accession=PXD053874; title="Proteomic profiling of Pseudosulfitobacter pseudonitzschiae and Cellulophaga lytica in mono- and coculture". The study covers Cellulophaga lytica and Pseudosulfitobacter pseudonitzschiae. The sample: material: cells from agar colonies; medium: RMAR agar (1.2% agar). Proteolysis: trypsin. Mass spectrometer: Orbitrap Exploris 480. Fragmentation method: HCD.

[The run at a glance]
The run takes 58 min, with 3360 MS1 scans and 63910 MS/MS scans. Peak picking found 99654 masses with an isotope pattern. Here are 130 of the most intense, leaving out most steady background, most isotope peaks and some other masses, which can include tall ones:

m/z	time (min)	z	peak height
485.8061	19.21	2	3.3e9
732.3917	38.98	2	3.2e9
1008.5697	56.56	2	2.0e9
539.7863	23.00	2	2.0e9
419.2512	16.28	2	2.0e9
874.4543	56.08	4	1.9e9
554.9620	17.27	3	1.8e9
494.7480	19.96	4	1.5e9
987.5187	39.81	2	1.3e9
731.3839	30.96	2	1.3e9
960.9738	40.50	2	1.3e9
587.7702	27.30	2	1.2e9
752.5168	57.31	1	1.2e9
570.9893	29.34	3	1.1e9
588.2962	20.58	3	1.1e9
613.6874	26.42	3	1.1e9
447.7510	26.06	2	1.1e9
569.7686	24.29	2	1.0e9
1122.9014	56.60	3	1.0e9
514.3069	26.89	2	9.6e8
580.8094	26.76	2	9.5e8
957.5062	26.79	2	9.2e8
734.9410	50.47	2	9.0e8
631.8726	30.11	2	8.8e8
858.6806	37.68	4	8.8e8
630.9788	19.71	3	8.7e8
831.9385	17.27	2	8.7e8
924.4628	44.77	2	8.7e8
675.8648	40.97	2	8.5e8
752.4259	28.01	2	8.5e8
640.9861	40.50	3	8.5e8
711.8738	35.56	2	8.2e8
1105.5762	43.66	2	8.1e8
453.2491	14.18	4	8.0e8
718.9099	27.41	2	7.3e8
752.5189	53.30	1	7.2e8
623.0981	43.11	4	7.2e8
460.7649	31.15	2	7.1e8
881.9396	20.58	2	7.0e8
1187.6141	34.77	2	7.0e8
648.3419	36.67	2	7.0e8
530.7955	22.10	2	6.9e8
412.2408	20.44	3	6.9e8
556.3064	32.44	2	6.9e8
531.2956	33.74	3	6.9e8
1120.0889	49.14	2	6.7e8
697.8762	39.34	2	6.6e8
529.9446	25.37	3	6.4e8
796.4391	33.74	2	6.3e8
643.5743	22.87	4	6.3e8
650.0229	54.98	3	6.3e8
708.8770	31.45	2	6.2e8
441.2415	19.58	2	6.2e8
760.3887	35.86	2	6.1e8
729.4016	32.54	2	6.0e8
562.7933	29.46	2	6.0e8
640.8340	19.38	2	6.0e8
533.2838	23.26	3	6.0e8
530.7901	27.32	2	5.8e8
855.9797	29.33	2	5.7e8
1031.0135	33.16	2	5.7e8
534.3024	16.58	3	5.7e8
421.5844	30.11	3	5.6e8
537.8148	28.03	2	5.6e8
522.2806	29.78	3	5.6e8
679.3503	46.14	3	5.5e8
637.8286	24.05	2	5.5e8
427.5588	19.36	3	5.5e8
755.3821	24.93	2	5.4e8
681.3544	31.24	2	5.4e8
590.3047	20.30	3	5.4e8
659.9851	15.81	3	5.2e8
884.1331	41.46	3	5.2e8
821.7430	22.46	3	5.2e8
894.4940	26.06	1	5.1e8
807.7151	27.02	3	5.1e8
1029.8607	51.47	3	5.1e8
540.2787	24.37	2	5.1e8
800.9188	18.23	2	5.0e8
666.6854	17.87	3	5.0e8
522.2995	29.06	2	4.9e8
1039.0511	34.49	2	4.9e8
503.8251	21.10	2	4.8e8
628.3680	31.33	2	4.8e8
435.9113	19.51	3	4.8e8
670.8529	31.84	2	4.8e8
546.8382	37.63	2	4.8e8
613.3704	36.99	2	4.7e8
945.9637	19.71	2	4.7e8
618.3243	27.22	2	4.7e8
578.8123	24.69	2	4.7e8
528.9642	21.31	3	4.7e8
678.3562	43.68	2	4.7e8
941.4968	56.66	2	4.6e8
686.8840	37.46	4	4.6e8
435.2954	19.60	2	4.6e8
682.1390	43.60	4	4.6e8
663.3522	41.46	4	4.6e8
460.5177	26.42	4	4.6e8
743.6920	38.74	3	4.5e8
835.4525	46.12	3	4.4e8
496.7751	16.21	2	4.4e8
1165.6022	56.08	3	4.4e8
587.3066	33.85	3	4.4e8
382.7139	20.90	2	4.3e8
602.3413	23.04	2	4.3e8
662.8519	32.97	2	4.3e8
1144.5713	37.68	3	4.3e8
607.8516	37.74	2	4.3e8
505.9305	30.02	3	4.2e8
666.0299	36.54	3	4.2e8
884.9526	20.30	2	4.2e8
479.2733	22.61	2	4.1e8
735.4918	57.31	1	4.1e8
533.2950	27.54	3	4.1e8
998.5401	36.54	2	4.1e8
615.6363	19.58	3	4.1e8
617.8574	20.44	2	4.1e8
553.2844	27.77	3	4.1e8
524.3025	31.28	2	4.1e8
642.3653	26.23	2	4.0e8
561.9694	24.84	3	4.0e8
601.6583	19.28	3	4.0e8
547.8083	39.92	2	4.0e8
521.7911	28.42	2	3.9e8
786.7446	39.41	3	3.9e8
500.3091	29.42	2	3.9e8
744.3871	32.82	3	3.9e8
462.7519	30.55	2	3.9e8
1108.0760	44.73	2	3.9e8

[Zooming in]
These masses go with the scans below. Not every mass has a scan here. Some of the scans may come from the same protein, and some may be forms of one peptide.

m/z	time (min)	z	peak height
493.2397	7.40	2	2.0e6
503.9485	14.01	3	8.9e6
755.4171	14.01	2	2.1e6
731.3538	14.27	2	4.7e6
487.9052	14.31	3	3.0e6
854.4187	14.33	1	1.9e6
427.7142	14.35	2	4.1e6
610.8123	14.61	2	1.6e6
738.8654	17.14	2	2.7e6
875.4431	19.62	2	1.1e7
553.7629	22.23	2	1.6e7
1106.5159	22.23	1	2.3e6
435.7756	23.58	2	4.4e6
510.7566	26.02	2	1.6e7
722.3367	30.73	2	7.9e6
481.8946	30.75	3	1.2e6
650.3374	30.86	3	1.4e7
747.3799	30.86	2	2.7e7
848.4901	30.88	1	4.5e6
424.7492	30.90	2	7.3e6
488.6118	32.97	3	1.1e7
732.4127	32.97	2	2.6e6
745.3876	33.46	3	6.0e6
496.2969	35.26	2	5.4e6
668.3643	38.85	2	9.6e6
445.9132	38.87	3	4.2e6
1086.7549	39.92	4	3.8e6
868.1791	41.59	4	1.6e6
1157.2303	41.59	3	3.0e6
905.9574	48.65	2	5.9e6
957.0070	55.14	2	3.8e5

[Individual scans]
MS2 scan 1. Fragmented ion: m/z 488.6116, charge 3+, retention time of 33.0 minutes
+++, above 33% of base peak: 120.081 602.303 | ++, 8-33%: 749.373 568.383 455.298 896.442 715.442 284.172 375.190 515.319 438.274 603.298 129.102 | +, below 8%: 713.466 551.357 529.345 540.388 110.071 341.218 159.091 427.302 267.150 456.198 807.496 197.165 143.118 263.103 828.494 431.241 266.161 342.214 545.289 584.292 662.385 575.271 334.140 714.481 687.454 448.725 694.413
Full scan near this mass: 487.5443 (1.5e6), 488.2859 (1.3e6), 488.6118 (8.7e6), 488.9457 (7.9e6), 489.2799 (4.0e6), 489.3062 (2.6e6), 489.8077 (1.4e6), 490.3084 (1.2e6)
Proposed peptide: KVNLLFFGNFHK (firm)
Protein: Metal-dependent phosphohydrolase HD sub domain protein (Celly_1627, F0RAA7)
Fragment assignments: 284.172 [y2]; 431.241 [y3]; 545.289 [y4]; 602.303 [y5]; 749.373 [y6]; 375.190 [y6^2]; 896.442 [y7]; 448.725 [y7^2]; 342.214 [b3]; 455.298 [b4]; 568.383 [b5]; 129.102 [y1-H2O]; 266.161 [y2-H2O]; 438.274 [b4-NH3]; 551.357 [b5-NH3]; 427.302 [a4]; 540.388 [a5]; 341.218 [int. NLL]; 456.198 [int. GNFH]; 110.071 [immonium H]; 120.081 [immonium F]

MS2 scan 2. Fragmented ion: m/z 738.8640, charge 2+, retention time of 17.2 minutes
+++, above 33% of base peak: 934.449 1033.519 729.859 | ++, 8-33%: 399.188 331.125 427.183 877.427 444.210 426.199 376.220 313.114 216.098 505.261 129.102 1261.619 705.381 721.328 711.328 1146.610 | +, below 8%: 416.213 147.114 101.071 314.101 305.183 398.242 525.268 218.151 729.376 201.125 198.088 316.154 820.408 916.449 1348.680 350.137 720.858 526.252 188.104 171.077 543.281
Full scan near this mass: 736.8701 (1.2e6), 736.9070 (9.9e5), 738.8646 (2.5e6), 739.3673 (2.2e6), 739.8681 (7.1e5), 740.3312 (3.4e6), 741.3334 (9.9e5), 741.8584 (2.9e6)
Proposed peptide: QSDIVGGDTVEASAK (firm)
Protein: Anthranilate phosphoribosyltransferase (trpD, F0RA52)
Fragment assignments: 147.114 [y1]; 218.151 [y2]; 305.183 [y3]; 376.220 [y4]; 505.261 [y5]; 705.381 [y7]; 820.408 [y8]; 877.427 [y9]; 934.449 [y10]; 1033.519 [y11]; 1146.610 [y12]; 1261.619 [y13]; 1348.680 [y14]; 216.098 [b2]; 331.125 [b3]; 444.210 [b4]; 543.281 [b5]; 129.102 [y1-H2O]; 201.125 [y2-NH3]; 916.449 [y10-H2O]; 198.088 [b2-H2O]; 313.114 [b3-H2O]; 314.101 [b3-NH3]; 426.199 [b4-H2O]; 427.183 [b4-NH3]; 525.268 [b5-H2O]; 526.252 [b5-NH3]; 101.071 [a1]; 188.104 [a2]; 416.213 [a4]; 729.859 [p-H2O^2]; 316.154 [int. SDI]

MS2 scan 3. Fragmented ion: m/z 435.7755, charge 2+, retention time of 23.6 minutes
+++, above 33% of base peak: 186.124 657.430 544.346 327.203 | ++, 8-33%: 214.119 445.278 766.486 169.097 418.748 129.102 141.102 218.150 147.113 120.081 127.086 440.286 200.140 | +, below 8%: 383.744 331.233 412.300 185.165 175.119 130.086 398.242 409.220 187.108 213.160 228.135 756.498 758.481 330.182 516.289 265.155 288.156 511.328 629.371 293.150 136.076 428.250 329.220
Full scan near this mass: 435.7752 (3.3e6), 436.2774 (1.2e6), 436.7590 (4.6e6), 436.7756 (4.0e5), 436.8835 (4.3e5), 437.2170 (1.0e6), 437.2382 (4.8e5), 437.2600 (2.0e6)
Proposed peptide: NVLVNIAK (firm)
Protein: Anthranilate phosphoribosyltransferase (trpD, F0RA52)
Fragment assignments: 147.113 [y1]; 218.150 [y2]; 331.233 [y3]; 445.278 [y4]; 544.346 [y5]; 657.430 [y6]; 329.220 [y6^2]; 756.498 [y7]; 214.119 [b2]; 327.203 [b3]; 129.102 [y1-H2O]; 130.086 [y1-NH3]; 200.140 [y2-H2O]; 428.250 [y4-NH3]; 186.124 [a2]; 185.165 [int. VL-CO]; 213.160 [int. VL]; 228.135 [int. NI]; 398.242 [int. VNIA]; 440.286 [int. LVNI]

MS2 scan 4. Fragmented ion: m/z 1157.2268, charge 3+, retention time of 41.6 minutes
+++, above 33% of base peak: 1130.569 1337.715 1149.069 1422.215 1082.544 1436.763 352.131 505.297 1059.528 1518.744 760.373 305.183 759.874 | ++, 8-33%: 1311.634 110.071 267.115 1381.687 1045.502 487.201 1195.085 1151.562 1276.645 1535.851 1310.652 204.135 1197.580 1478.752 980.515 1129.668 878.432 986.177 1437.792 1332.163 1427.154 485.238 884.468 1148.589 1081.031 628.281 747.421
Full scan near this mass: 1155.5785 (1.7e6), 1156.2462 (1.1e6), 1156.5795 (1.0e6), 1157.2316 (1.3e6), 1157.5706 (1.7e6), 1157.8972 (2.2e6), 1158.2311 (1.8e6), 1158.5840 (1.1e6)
Proposed peptide: MYGYLYQNTDKNFTVLHALDGYDEISLTGK (good)
Protein: Anthranilate phosphoribosyltransferase (trpD, F0RA52)
Fragment assignments: 204.135 [y2]; 305.183 [y3]; 505.297 [y5]; 747.421 [y7]; 1082.544 [y10]; 1197.580 [y11]; 1310.652 [y12]; 1381.687 [y13]; 1518.744 [y14]; 759.874 [y14^2]; 352.131 [b3]; 628.281 [b5]; 267.115 [a2]; 1151.562 [p-NH3^3]; 110.071 [immonium H]; 760.373 [y14^2 M+1]

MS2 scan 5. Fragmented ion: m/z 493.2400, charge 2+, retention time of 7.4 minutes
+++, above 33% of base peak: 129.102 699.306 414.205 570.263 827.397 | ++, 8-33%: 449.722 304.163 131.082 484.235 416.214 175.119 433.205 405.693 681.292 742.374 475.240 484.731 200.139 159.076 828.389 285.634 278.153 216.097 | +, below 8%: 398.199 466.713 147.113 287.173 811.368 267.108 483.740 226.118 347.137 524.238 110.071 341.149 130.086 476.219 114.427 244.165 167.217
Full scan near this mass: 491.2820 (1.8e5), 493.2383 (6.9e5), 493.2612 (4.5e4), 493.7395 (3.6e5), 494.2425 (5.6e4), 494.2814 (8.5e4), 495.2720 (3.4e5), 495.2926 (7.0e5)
Proposed peptide: SAKEHEER (firm)
Protein: Metal-dependent phosphohydrolase HD sub domain protein (Celly_1627, F0RAA7)
Fragment assignments: 175.119 [y1]; 304.163 [y2]; 433.205 [y3]; 570.263 [y4]; 285.634 [y4^2]; 699.306 [y5]; 827.397 [y6]; 414.205 [y6^2]; 449.722 [y7^2]; 159.076 [b2]; 287.173 [b3]; 416.214 [b4]; 681.292 [y5-H2O]; 341.149 [y5-H2O^2]; 405.693 [y6-NH3^2]; 398.199 [b4-H2O]; 131.082 [a2]; 484.235 [p-H2O^2]; 484.731 [p-NH3^2]; 200.139 [int. AK]; 267.108 [int. EH]; 110.071 [immonium H]

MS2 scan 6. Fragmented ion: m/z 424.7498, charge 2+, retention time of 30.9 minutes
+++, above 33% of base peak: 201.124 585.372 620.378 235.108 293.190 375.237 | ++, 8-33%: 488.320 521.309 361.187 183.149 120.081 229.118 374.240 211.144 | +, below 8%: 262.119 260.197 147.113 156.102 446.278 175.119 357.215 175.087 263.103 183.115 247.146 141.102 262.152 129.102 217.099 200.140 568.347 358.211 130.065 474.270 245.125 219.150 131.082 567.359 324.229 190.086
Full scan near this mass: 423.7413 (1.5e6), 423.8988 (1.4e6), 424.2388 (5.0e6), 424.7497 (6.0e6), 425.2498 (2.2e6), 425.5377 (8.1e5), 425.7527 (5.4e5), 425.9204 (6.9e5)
Proposed peptide: DIVFNIK (good)
Protein: Protein-disulfide reductase (Celly_2585, F0RIQ8)
Fragment assignments: 147.113 [y1]; 260.197 [y2]; 374.240 [y3]; 521.309 [y4]; 620.378 [y5]; 229.118 [b2]; 129.102 [y1-H2O]; 357.215 [y3-NH3]; 201.124 [a2]; 219.150 [int. VF-CO]; 247.146 [int. VF]; 262.119 [int. FN]; 361.187 [int. VFN]; 474.270 [int. IVFN]; 120.081 [immonium F]

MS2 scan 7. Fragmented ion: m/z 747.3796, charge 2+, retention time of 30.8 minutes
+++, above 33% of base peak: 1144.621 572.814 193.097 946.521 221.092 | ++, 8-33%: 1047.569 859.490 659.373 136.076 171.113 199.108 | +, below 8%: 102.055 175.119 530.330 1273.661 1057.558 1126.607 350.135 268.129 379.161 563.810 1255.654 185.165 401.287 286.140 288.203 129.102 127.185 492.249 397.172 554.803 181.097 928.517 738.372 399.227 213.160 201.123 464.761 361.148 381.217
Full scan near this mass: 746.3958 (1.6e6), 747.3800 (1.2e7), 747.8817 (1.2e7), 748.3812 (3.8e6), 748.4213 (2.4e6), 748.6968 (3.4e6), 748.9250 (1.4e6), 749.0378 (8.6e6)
Proposed peptide: GYEPTSLSEEIIR (firm)
Protein: Metal-dependent phosphohydrolase HD sub domain protein (Celly_1627, F0RAA7)
Fragment assignments: 175.119 [y1]; 288.203 [y2]; 401.287 [y3]; 530.330 [y4]; 659.373 [y5]; 859.490 [y7]; 946.521 [y8]; 1047.569 [y9]; 1144.621 [y10]; 572.814 [y10^2]; 1273.661 [y11]; 221.092 [b2]; 350.135 [b3]; 928.517 [y8-H2O]; 464.761 [y8-H2O^2]; 1126.607 [y10-H2O]; 563.810 [y10-H2O^2]; 1255.654 [y11-H2O]; 193.097 [a2]; 738.372 [p-H2O^2]; 171.113 [int. PT-CO]; 181.097 [int. PT-H2O]; 199.108 [int. PT]; 201.123 [int. SL]; 268.129 [int. PTS-H2O]; 286.140 [int. PTS]; 399.227 [int. PTSL]; 102.055 [immonium E]; 136.076 [immonium Y]

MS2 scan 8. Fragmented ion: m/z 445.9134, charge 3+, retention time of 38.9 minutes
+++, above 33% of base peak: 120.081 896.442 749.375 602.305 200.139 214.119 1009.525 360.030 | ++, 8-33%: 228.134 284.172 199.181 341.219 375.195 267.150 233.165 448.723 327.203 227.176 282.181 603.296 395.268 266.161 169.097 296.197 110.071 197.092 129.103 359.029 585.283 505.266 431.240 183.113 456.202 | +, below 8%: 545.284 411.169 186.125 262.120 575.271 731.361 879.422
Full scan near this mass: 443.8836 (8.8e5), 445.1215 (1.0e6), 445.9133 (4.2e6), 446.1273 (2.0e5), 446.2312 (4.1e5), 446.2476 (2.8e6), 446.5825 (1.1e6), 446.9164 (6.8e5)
Compared with scan 1, the neutral mass is about 128.09 Da lighter. Recurring here: scan 1's y2, y3, y4, y5, y6, y7 and y7^2. Moved by the same mass: that scan's b3 to 214.119 (b2 here), b4 to 327.203 (b3 here).
Proposed peptide: VNLLFFGNFHK (firm)
Protein: Metal-dependent phosphohydrolase HD sub domain protein (Celly_1627, F0RAA7)
Fragment assignments: 284.172 [y2]; 431.240 [y3]; 545.284 [y4]; 602.305 [y5]; 749.375 [y6]; 896.442 [y7]; 448.723 [y7^2]; 1009.525 [y8]; 505.266 [y8^2]; 214.119 [b2]; 327.203 [b3]; 129.103 [y1-H2O]; 266.161 [y2-H2O]; 585.283 [y5-NH3]; 879.422 [y7-NH3]; 197.092 [b2-NH3]; 186.125 [a2]; 199.181 [int. LL-CO]; 200.139 [int. NL-CO]; 227.176 [int. LL]; 228.134 [int. NL]; 262.120 [int. NF]; 341.219 [int. NLL]; 456.202 [int. GNFH]; 110.071 [immonium H]; 120.081 [immonium F]

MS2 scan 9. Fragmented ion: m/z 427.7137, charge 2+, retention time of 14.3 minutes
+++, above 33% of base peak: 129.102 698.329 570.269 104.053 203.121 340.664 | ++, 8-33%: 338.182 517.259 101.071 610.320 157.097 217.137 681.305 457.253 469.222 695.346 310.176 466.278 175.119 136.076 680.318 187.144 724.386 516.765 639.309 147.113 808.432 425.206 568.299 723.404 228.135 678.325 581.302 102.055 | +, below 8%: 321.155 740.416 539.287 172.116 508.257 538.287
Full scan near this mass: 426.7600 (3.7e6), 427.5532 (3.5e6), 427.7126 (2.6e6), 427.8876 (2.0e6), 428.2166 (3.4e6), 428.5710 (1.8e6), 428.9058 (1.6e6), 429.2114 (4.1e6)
Proposed peptide: GVQTMYR (firm)
Protein: Metal-dependent phosphohydrolase HD sub domain protein (Celly_1627, F0RAA7)
Fragment assignments: 175.119 [y1]; 338.182 [y2]; 469.222 [y3]; 570.269 [y4]; 698.329 [y5]; 157.097 [b2]; 321.155 [y2-NH3]; 681.305 [y5-NH3]; 340.664 [y5-H2O^2]; 129.102 [a2]; 228.135 [int. VQ]; 101.071 [immonium Q]; 104.053 [immonium M]; 136.076 [immonium Y]
Apparently also in the isolation window: MVQNLNDYRK/3 at m/z 427.55, with 147.113 [y1]; 466.278 [y3]; 581.302 [y4]; 695.346 [y5]; 808.432 [y6]

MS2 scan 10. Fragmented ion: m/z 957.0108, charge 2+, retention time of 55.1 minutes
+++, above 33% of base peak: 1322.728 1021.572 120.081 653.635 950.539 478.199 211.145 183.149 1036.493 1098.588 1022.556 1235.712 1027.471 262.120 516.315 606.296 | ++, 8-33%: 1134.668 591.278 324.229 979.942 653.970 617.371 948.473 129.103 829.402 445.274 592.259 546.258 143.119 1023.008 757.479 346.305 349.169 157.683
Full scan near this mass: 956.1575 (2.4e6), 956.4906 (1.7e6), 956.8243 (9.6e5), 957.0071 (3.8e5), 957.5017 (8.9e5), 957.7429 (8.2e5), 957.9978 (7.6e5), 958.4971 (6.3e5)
Proposed peptide: DTFNISTLASFVTAGAGIK (firm)
Protein: Anthranilate phosphoribosyltransferase (trpD, F0RA52)
Fragment assignments: 445.274 [y5]; 516.315 [y6]; 617.371 [y7]; 950.539 [y10]; 1021.572 [y11]; 1134.668 [y12]; 1235.712 [y13]; 1322.728 [y14]; 478.199 [b4]; 591.278 [b5]; 129.103 [y1-H2O]; 948.473 [p-NH3^2]; 262.120 [int. FN]; 120.081 [immonium F]

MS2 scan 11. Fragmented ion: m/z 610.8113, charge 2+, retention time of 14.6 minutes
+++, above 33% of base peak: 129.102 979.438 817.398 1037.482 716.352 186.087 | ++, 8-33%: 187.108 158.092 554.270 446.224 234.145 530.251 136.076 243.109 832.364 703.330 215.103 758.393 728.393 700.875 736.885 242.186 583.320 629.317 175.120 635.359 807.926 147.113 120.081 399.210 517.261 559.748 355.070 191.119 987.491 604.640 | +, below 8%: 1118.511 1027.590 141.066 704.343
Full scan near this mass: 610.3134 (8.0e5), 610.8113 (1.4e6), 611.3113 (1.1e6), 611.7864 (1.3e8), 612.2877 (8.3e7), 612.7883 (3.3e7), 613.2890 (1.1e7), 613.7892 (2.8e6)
Proposed peptide: IKFEGEAPDSK (firm)
Protein: Protein-disulfide reductase (Celly_2585, F0RIQ8)
Fragment assignments: 147.113 [y1]; 234.145 [y2]; 446.224 [y4]; 517.261 [y5]; 703.330 [y7]; 832.364 [y8]; 979.438 [y9]; 554.270 [y10^2]; 242.186 [b2]; 129.102 [y1-H2O]; 120.081 [immonium F]
Apparently also in the isolation window: NAGYTSVMSHR/2 at m/z 611.79, with 175.120 [y1]; 186.087 [b2]; 243.109 [b3]; 399.210 [y3]; 530.251 [y4]; 629.317 [y5]; 716.352 [y6]; 817.398 [y7]; 1037.482 [y9]

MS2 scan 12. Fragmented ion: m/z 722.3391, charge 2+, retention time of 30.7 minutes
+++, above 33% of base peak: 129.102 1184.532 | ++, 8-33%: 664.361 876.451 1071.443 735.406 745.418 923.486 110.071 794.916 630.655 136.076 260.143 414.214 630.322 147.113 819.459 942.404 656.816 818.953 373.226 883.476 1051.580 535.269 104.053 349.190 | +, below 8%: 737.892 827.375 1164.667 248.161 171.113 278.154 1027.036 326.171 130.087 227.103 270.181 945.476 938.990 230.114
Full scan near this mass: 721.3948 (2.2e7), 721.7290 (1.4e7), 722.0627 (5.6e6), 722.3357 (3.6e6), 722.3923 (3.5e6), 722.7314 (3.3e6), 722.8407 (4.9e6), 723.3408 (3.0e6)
Proposed peptide: MKLEDYEWAMK (firm)
Protein: Metal-dependent phosphohydrolase HD sub domain protein (Celly_1627, F0RAA7)
Fragment assignments: 147.113 [y1]; 278.154 [y2]; 349.190 [y3]; 535.269 [y4]; 827.375 [y6]; 942.404 [y7]; 1071.443 [y8]; 1184.532 [y9]; 656.816 [y10^2]; 260.143 [b2]; 373.226 [b3]; 129.102 [y1-H2O]; 130.087 [y1-NH3]; 104.053 [immonium M]; 136.076 [immonium Y]
Apparently also in the isolation window: LGTQEFPEVLKSTPGVYATK/3 at m/z 722.39, with 171.113 [b2]; 248.161 [y2]; 735.406 [y7]; 923.486 [y9]; 1051.580 [y10]; 1164.667 [y11]

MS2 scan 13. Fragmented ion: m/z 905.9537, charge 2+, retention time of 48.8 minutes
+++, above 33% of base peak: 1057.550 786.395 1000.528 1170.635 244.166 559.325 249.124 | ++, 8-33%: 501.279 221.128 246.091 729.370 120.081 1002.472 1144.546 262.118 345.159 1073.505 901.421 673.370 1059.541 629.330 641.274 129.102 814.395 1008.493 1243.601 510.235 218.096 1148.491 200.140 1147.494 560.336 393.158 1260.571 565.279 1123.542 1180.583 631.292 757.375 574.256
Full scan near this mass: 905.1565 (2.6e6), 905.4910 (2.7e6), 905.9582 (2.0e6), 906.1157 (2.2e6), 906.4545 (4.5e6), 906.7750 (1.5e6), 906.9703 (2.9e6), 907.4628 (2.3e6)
Proposed peptide: TFFNMLGPMVNPAFPK (firm)
Protein: Anthranilate phosphoribosyltransferase (trpD, F0RA52)
Fragment assignments: 244.166 [y2]; 559.325 [y5]; 673.370 [y6]; 1000.528 [y9]; 1057.550 [y10]; 1170.635 [y11]; 249.124 [b2]; 510.235 [b4]; 641.274 [b5]; 129.102 [y1-H2O]; 221.128 [a2]; 262.118 [int. FN]; 393.158 [int. FNM]; 120.081 [immonium F]
Apparently also in the isolation window: NMVTGAAQMDGAILVVAATDGPMPQTR/3 at m/z 905.78, with 246.091 [b2]; 345.159 [b3]; 501.279 [y4]; 729.370 [y6]; 786.395 [y7]; 901.421 [y8]; 1002.472 [y9]; 1073.505 [y10]; 1144.546 [y11]; 1147.494 [b12]; 1260.571 [b13]

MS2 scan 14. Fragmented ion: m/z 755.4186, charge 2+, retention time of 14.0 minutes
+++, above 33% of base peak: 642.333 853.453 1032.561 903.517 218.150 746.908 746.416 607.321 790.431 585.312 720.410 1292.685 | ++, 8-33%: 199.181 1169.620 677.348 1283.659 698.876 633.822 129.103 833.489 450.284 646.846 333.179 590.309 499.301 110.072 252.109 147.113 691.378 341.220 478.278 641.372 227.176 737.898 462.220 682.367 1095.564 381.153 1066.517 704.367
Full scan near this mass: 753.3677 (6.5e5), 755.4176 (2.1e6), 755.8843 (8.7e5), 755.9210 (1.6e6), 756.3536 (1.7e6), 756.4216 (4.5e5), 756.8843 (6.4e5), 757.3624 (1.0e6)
Proposed peptide: LINHEILSKEDAK (firm)
Protein: Anthranilate phosphoribosyltransferase (trpD, F0RA52)
Fragment assignments: 147.113 [y1]; 218.150 [y2]; 333.179 [y3]; 462.220 [y4]; 590.309 [y5]; 677.348 [y6]; 790.431 [y7]; 903.517 [y8]; 1032.561 [y9]; 1169.620 [y10]; 585.312 [y10^2]; 1283.659 [y11]; 642.333 [y11^2]; 698.876 [y12^2]; 227.176 [b2]; 341.220 [b3]; 478.278 [b4]; 607.321 [b5]; 720.410 [b6]; 833.489 [b7]; 1292.685 [b11]; 646.846 [b11^2]; 682.367 [b12^2]; 129.103 [y1-H2O]; 633.822 [y11-NH3^2]; 199.181 [a2]; 450.284 [a4]; 746.416 [p-H2O^2]; 746.908 [p-NH3^2]; 252.109 [int. NH]; 381.153 [int. NHE]; 110.072 [immonium H]

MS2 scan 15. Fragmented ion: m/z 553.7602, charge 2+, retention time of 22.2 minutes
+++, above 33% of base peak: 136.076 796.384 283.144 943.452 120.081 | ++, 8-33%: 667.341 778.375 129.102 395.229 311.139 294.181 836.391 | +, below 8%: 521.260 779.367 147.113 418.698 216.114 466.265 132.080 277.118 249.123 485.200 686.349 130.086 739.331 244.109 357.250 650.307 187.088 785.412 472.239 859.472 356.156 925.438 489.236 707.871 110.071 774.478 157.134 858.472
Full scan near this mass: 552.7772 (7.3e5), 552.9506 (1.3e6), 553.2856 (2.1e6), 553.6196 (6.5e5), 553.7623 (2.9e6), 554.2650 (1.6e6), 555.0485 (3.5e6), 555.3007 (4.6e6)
Proposed peptide: YFENSATFK (firm)
Protein: Protein-disulfide reductase (Celly_2585, F0RIQ8)
Fragment assignments: 147.113 [y1]; 294.181 [y2]; 395.229 [y3]; 466.265 [y4]; 667.341 [y6]; 796.384 [y7]; 943.452 [y8]; 311.139 [b2]; 129.102 [y1-H2O]; 130.086 [y1-NH3]; 778.375 [y7-H2O]; 925.438 [y8-H2O]; 283.144 [a2]; 249.123 [int. TF]; 277.118 [int. FE]; 120.081 [immonium F]; 136.076 [immonium Y]

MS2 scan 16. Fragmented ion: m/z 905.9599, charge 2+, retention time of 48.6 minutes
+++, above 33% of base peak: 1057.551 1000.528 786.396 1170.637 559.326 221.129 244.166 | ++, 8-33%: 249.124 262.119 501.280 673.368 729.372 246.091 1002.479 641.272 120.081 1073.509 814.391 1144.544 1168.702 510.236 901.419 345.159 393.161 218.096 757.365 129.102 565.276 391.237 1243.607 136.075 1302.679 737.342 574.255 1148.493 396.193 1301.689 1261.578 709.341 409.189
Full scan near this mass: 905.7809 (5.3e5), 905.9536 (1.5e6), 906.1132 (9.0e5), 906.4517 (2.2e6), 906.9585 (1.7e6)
The same precursor as scan 13 and at about the same time. The peaks in common include scan 13's b4, b5, y2, y5, y6, y9, y10 and y11.
Proposed peptide: TFFNMLGPMVNPAFPK (firm)
Protein: Anthranilate phosphoribosyltransferase (trpD, F0RA52)
Fragment assignments: 244.166 [y2]; 391.237 [y3]; 559.326 [y5]; 673.368 [y6]; 1000.528 [y9]; 1057.551 [y10]; 1170.637 [y11]; 1301.689 [y12]; 249.124 [b2]; 396.193 [b3]; 510.236 [b4]; 641.272 [b5]; 129.102 [y1-H2O]; 221.129 [a2]; 262.119 [int. FN]; 393.161 [int. FNM]; 409.189 [int. FFN]; 120.081 [immonium F]
Apparently also in the isolation window: NMVTGAAQMDGAILVVAATDGPMPQTR/3 at m/z 905.78, with 246.091 [b2]; 345.159 [b3]; 501.280 [y4]; 729.372 [y6]; 786.396 [y7]; 901.419 [y8]; 1073.509 [y10]; 1144.544 [y11]; 1243.607 [y12]

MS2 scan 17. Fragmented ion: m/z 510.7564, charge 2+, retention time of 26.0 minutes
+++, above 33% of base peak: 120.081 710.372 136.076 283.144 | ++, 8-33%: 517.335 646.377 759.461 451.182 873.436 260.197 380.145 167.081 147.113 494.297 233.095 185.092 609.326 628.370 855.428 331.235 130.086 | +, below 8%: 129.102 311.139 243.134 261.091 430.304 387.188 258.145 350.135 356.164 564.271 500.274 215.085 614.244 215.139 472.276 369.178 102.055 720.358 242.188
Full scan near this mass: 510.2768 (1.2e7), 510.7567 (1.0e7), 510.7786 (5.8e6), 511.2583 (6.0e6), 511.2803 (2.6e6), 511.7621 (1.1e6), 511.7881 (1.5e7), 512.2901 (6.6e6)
Proposed peptide: FYTDYAIK (firm)
Protein: Metal-dependent phosphohydrolase HD sub domain protein (Celly_1627, F0RAA7)
Fragment assignments: 147.113 [y1]; 260.197 [y2]; 331.235 [y3]; 494.297 [y4]; 609.326 [y5]; 710.372 [y6]; 873.436 [y7]; 311.139 [b2]; 129.102 [y1-H2O]; 130.086 [y1-NH3]; 242.188 [y2-H2O]; 855.428 [y7-H2O]; 283.144 [a2]; 350.135 [int. DYA]; 380.145 [int. YTD]; 451.182 [int. TDYA]; 120.081 [immonium F]; 136.076 [immonium Y]
Apparently also in the isolation window: EMLESGIIK/2 at m/z 510.28, with 261.091 [b2]; 430.304 [y4]; 517.335 [y5]; 646.377 [y6]; 759.461 [y7]

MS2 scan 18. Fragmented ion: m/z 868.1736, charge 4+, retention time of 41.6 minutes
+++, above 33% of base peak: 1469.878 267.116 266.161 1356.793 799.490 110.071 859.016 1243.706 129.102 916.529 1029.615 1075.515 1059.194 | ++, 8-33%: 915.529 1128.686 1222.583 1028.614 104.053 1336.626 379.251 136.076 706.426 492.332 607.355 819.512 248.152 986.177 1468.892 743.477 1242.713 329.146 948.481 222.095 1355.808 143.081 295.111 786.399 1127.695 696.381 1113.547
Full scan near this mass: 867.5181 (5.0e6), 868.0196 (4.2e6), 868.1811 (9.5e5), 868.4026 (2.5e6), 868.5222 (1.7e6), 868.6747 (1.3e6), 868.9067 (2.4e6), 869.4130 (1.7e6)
Proposed peptide: MYGYLYQNTDKNFTVLHALDGYDEISLTGK (tentative)
Protein: Anthranilate phosphoribosyltransferase (trpD, F0RA52), if the peptide is right
Fragment assignments: 1059.194 [y28^3]; 1113.547 [y29^3]; 295.111 [b2]; 129.102 [y1-H2O]; 267.116 [a2]; 104.053 [immonium M]; 110.071 [immonium H]; 136.076 [immonium Y]
Apparently also in the isolation window: HKLLDVIGDLALTGIR/2 at m/z 867.52, with 266.161 [b2]; 492.332 [b4]; 607.355 [b5]; 706.426 [b6]; 743.477 [y7]; 819.512 [b7]; 915.529 [y9]; 1028.614 [y10]; 1242.713 [y12]

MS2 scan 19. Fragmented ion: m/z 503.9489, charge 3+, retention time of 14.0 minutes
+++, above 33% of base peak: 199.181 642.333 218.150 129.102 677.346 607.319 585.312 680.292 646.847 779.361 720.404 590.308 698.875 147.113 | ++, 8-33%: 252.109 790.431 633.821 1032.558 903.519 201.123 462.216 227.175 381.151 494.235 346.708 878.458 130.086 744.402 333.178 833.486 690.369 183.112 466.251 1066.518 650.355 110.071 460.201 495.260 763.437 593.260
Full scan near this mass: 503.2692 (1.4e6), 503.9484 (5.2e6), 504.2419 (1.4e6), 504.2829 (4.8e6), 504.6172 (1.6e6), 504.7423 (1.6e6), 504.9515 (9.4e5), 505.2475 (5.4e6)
The same neutral mass as scan 14, at another charge and at about the same time. The peaks in common include that scan's y4, y6, y7, y8, y9, y10^2, y11^2 and y12^2.
Proposed peptide: LINHEILSKEDAK (firm)
Protein: Anthranilate phosphoribosyltransferase (trpD, F0RA52)
Fragment assignments: 147.113 [y1]; 218.150 [y2]; 333.178 [y3]; 462.216 [y4]; 677.346 [y6]; 790.431 [y7]; 903.519 [y8]; 1032.558 [y9]; 585.312 [y10^2]; 642.333 [y11^2]; 698.875 [y12^2]; 466.251 [y12^3]; 227.175 [b2]; 607.319 [b5]; 720.404 [b6]; 833.486 [b7]; 646.847 [b11^2]; 129.102 [y1-H2O]; 130.086 [y1-NH3]; 201.123 [y2-NH3]; 633.821 [y11-NH3^2]; 690.369 [y12-NH3^2]; 199.181 [a2]; 252.109 [int. NH]; 381.151 [int. NHE]; 460.201 [int. SKED]; 494.235 [int. INHE]; 110.071 [immonium H]

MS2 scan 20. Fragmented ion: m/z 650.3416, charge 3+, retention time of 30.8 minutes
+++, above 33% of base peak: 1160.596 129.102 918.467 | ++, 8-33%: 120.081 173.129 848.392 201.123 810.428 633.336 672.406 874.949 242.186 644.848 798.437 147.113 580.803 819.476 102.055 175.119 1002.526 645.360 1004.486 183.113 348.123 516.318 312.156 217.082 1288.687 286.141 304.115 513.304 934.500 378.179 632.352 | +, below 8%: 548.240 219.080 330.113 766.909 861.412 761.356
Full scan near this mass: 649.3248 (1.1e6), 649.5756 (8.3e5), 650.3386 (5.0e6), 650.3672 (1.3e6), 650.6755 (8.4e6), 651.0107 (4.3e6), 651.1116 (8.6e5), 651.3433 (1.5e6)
Proposed peptide: LSESMLKPEDFGVQQIK (firm)
Protein: Anthranilate phosphoribosyltransferase (trpD, F0RA52)
Fragment assignments: 147.113 [y1]; 516.318 [y4]; 672.406 [y6]; 819.476 [y7]; 934.500 [y8]; 1160.596 [y10]; 580.803 [y10^2]; 1288.687 [y11]; 644.848 [y11^2]; 766.909 [y13^2]; 810.428 [y14^2]; 874.949 [y15^2]; 918.467 [y16^2]; 201.123 [b2]; 548.240 [b5]; 129.102 [y1-H2O]; 242.186 [y2-H2O]; 183.113 [b2-H2O]; 312.156 [b3-H2O]; 173.129 [a2]; 217.082 [int. SE]; 219.080 [int. SM]; 304.115 [int. SES]; 330.113 [int. ESM-H2O]; 348.123 [int. ESM]; 102.055 [immonium E]; 120.081 [immonium F]

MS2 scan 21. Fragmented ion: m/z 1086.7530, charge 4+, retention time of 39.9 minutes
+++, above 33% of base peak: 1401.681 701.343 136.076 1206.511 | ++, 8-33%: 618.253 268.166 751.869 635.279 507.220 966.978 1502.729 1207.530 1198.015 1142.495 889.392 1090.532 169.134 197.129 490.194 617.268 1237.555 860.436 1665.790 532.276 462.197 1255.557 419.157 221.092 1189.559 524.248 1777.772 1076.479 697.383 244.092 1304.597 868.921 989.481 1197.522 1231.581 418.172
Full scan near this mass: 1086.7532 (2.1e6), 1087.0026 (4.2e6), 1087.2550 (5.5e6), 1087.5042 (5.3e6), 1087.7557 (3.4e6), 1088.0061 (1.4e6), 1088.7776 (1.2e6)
Proposed peptide: YGTNAQPYYVLMGHDEESLNEPVAYTPDVTEYHNWLK (good)
Protein: Protein-disulfide reductase (Celly_2585, F0RIQ8)
Fragment assignments: 697.383 [y5]; 860.436 [y6]; 989.481 [y7]; 1090.532 [y8]; 1401.681 [y11]; 701.343 [y11^2]; 1502.729 [y12]; 751.869 [y12^2]; 1665.790 [y13]; 868.921 [y14^2]; 966.978 [y16^2]; 221.092 [b2]; 507.220 [b5]; 635.279 [b6]; 1304.597 [b23^2]; 418.172 [b4-H2O]; 419.157 [b4-NH3]; 490.194 [b5-NH3]; 617.268 [b6-H2O]; 618.253 [b6-NH3]; 1076.479 [b19-NH3^2]; 1197.522 [b21-H2O^2]; 1198.015 [b21-NH3^2]; 169.134 [int. PV-CO]; 197.129 [int. PV]; 244.092 [int. NE]; 268.166 [int. PVA]; 532.276 [int. PVAYT]; 136.076 [immonium Y]

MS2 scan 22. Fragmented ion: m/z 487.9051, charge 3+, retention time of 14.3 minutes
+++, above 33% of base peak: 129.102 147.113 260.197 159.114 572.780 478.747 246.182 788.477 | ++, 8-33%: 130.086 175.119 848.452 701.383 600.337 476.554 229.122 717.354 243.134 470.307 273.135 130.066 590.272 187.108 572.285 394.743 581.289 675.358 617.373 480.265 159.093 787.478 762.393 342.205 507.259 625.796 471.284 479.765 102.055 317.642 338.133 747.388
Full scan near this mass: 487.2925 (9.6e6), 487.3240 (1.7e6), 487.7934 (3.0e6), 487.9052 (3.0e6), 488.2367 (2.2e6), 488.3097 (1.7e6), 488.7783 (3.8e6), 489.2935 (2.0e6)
Proposed peptide: NWQETKDDNLAK (tentative)
Protein: Metal-dependent phosphohydrolase HD sub domain protein (Celly_1627, F0RAA7), if the peptide is right
Fragment assignments: 147.113 [y1]; 581.289 [y10^2]; 129.102 [y1-H2O]; 130.086 [y1-NH3]; 572.285 [y10-H2O^2]; 572.780 [y10-NH3^2]; 273.135 [a2]; 102.055 [immonium E]; 159.093 [immonium W]

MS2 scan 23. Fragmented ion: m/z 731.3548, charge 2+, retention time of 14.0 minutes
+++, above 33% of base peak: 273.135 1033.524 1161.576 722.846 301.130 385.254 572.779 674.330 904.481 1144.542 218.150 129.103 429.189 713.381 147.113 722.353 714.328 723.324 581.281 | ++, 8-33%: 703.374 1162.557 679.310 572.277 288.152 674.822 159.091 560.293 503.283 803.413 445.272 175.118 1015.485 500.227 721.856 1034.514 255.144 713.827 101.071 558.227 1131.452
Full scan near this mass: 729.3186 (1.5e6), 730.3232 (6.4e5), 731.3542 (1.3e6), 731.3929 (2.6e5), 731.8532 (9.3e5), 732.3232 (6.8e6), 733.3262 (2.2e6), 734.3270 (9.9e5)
Proposed peptide: NWQETKDDNLAK (firm)
Protein: Metal-dependent phosphohydrolase HD sub domain protein (Celly_1627, F0RAA7)
Fragment assignments: 147.113 [y1]; 218.150 [y2]; 445.272 [y4]; 560.293 [y5]; 803.413 [y7]; 904.481 [y8]; 1033.524 [y9]; 1161.576 [y10]; 581.281 [y10^2]; 674.330 [y11^2]; 301.130 [b2]; 429.189 [b3]; 558.227 [b4]; 1131.452 [b9]; 129.103 [y1-H2O]; 1144.542 [y10-NH3]; 572.277 [y10-H2O^2]; 572.779 [y10-NH3^2]; 273.135 [a2]; 722.353 [p-H2O^2]; 722.846 [p-NH3^2]; 101.071 [immonium Q]; 159.091 [immonium W]

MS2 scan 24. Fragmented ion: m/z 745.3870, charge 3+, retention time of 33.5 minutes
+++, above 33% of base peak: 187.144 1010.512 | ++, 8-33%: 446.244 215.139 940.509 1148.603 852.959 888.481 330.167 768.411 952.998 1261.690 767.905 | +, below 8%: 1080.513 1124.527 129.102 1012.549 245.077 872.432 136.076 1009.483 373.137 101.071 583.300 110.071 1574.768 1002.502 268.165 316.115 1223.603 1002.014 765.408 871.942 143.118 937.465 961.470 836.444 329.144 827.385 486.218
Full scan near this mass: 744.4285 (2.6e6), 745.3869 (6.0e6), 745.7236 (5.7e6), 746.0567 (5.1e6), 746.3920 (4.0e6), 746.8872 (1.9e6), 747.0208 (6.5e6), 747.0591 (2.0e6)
Proposed peptide: TIDEAGIC[+71.0371]VLHAPLFHPAMK (good)
Protein: Anthranilate phosphoribosyltransferase (trpD, F0RA52)
Fragment assignments: 446.244 [y4]; 583.300 [y5]; 940.509 [y8]; 1148.603 [y10]; 1261.690 [y11]; 767.905 [y13^2]; 852.959 [y15^2]; 888.481 [y16^2]; 952.998 [y17^2]; 1010.512 [y18^2]; 215.139 [b2]; 330.167 [b3]; 1223.603 [b11]; 129.102 [y1-H2O]; 187.144 [a2]; 245.077 [int. DE]; 316.115 [int. DEA]; 373.137 [int. DEAG]; 110.071 [immonium H]; 768.411 [y13^2 M+1]

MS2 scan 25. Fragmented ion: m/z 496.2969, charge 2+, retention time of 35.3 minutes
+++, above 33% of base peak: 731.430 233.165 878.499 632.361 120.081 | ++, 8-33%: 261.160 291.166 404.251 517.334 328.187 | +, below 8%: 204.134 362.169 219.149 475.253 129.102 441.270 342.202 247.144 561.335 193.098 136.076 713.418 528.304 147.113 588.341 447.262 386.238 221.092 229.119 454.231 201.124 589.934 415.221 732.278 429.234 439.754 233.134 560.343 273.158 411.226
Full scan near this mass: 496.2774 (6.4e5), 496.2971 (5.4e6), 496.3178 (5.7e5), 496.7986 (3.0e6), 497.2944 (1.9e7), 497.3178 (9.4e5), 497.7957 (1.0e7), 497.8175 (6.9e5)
Proposed peptide: IFVDILSGK (firm)
Protein: Anthranilate phosphoribosyltransferase (trpD, F0RA52)
Fragment assignments: 147.113 [y1]; 204.134 [y2]; 291.166 [y3]; 404.251 [y4]; 517.334 [y5]; 632.361 [y6]; 731.430 [y7]; 878.499 [y8]; 439.754 [y8^2]; 261.160 [b2]; 475.253 [b4]; 588.341 [b5]; 129.102 [y1-H2O]; 273.158 [y3-H2O]; 386.238 [y4-H2O]; 713.418 [y7-H2O]; 233.165 [a2]; 447.262 [a4]; 560.343 [a5]; 201.124 [int. LS]; 219.149 [int. FV-CO]; 229.119 [int. DI]; 247.144 [int. FV]; 328.187 [int. VDI]; 342.202 [int. DIL]; 362.169 [int. FVD]; 429.234 [int. DILS]; 441.270 [int. VDIL]; 120.081 [immonium F]

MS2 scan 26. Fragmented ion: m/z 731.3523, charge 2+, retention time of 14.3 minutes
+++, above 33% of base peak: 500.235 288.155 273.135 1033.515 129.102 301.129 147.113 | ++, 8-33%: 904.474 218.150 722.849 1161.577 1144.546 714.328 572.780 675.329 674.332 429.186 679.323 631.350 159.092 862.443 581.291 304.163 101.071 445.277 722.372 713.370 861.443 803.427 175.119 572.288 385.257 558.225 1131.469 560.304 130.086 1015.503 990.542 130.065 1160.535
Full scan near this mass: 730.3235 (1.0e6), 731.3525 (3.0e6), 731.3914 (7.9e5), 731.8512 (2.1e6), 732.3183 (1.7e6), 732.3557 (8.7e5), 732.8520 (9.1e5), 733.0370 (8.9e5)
Same precursor as scan 23 and at about the same time. Shared peaks include that scan's y4, y5, y7, y8, y9, y10, y10^2 and y11^2.
Proposed peptide: NWQETKDDNLAK (firm)
Protein: Metal-dependent phosphohydrolase HD sub domain protein (Celly_1627, F0RAA7)
Fragment assignments: 147.113 [y1]; 218.150 [y2]; 445.277 [y4]; 560.304 [y5]; 675.329 [y6]; 803.427 [y7]; 904.474 [y8]; 1033.515 [y9]; 1161.577 [y10]; 581.291 [y10^2]; 674.332 [y11^2]; 301.129 [b2]; 429.186 [b3]; 558.225 [b4]; 1131.469 [b9]; 129.102 [y1-H2O]; 130.086 [y1-NH3]; 1015.503 [y9-H2O]; 1144.546 [y10-NH3]; 572.288 [y10-H2O^2]; 572.780 [y10-NH3^2]; 273.135 [a2]; 101.071 [immonium Q]; 159.092 [immonium W]

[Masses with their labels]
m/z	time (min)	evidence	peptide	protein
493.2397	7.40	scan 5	SAKEHEER	Metal-dependent phosphohydrolase HD sub domain protein (F0RAA7)
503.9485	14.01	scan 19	LINHEILSKEDAK	trpD
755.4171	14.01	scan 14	LINHEILSKEDAK	trpD
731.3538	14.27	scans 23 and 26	NWQETKDDNLAK	Metal-dependent phosphohydrolase HD sub domain protein (F0RAA7)
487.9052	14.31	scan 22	NWQETKDDNLAK (uncertain)	Metal-dependent phosphohydrolase HD sub domain protein (F0RAA7), if the peptide is right
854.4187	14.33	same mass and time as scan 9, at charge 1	GVQTMYR	Metal-dependent phosphohydrolase HD sub domain protein (F0RAA7)
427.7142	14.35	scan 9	GVQTMYR	Metal-dependent phosphohydrolase HD sub domain protein (F0RAA7)
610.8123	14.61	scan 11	IKFEGEAPDSK	Protein-disulfide reductase (F0RIQ8)
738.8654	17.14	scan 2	QSDIVGGDTVEASAK	trpD
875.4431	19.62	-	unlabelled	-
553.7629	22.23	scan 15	YFENSATFK	Protein-disulfide reductase (F0RIQ8)
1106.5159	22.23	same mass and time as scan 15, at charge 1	YFENSATFK	Protein-disulfide reductase (F0RIQ8)
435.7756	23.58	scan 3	NVLVNIAK	trpD
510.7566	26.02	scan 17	FYTDYAIK	Metal-dependent phosphohydrolase HD sub domain protein (F0RAA7)
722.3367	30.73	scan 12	MKLEDYEWAMK	Metal-dependent phosphohydrolase HD sub domain protein (F0RAA7)
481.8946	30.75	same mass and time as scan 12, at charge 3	MKLEDYEWAMK	Metal-dependent phosphohydrolase HD sub domain protein (F0RAA7)
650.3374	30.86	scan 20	LSESMLKPEDFGVQQIK	trpD
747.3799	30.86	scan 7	GYEPTSLSEEIIR	Metal-dependent phosphohydrolase HD sub domain protein (F0RAA7)
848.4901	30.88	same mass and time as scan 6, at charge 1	DIVFNIK	Protein-disulfide reductase (F0RIQ8)
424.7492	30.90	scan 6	DIVFNIK	Protein-disulfide reductase (F0RIQ8)
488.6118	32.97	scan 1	KVNLLFFGNFHK	Metal-dependent phosphohydrolase HD sub domain protein (F0RAA7)
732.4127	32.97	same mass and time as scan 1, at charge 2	KVNLLFFGNFHK	Metal-dependent phosphohydrolase HD sub domain protein (F0RAA7)
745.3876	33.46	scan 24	TIDEAGIC[+71.0371]VLHAPLFHPAMK	trpD
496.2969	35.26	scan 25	IFVDILSGK	trpD
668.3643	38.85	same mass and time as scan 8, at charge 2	VNLLFFGNFHK	Metal-dependent phosphohydrolase HD sub domain protein (F0RAA7)
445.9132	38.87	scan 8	VNLLFFGNFHK	Metal-dependent phosphohydrolase HD sub domain protein (F0RAA7)
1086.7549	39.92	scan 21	YGTNAQPYYVLMGHDEESLNEPVAYTPDVTEYHNWLK	Protein-disulfide reductase (F0RIQ8)
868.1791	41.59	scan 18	MYGYLYQNTDKNFTVLHALDGYDEISLTGK (uncertain)	trpD, if the peptide is right
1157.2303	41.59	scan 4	MYGYLYQNTDKNFTVLHALDGYDEISLTGK	trpD
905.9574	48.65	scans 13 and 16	TFFNMLGPMVNPAFPK	trpD
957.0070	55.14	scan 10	DTFNISTLASFVTAGAGIK	trpD

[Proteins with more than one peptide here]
- Scans 1, 5, 7, 8, 9, 12, 17, 23 and 26: 8 peptides of Metal-dependent phosphohydrolase HD sub domain protein (Celly_1627, F0RAA7). These scans cover residues 70-77, 109-121, 171-190, 223-229 and 316-338 of its 402 residues. Scan 22 may belong here too.
- Scans 2, 3, 4, 10, 13, 14, 16, 19, 20, 24 and 25: 9 peptides of Anthranilate phosphoribosyltransferase (trpD, F0RA52). These scans cover residues 8-28, 86-104, 140-159, 172-187, 201-230 and 237-277 of its 330 residues. Scan 18 may belong here too.
- Scans 6, 11, 15 and 21: 4 peptides of Protein-disulfide reductase (Celly_2585, F0RIQ8). These scans cover residues 121-129, 163-169, 598-608 and 630-666 of its 675 residues.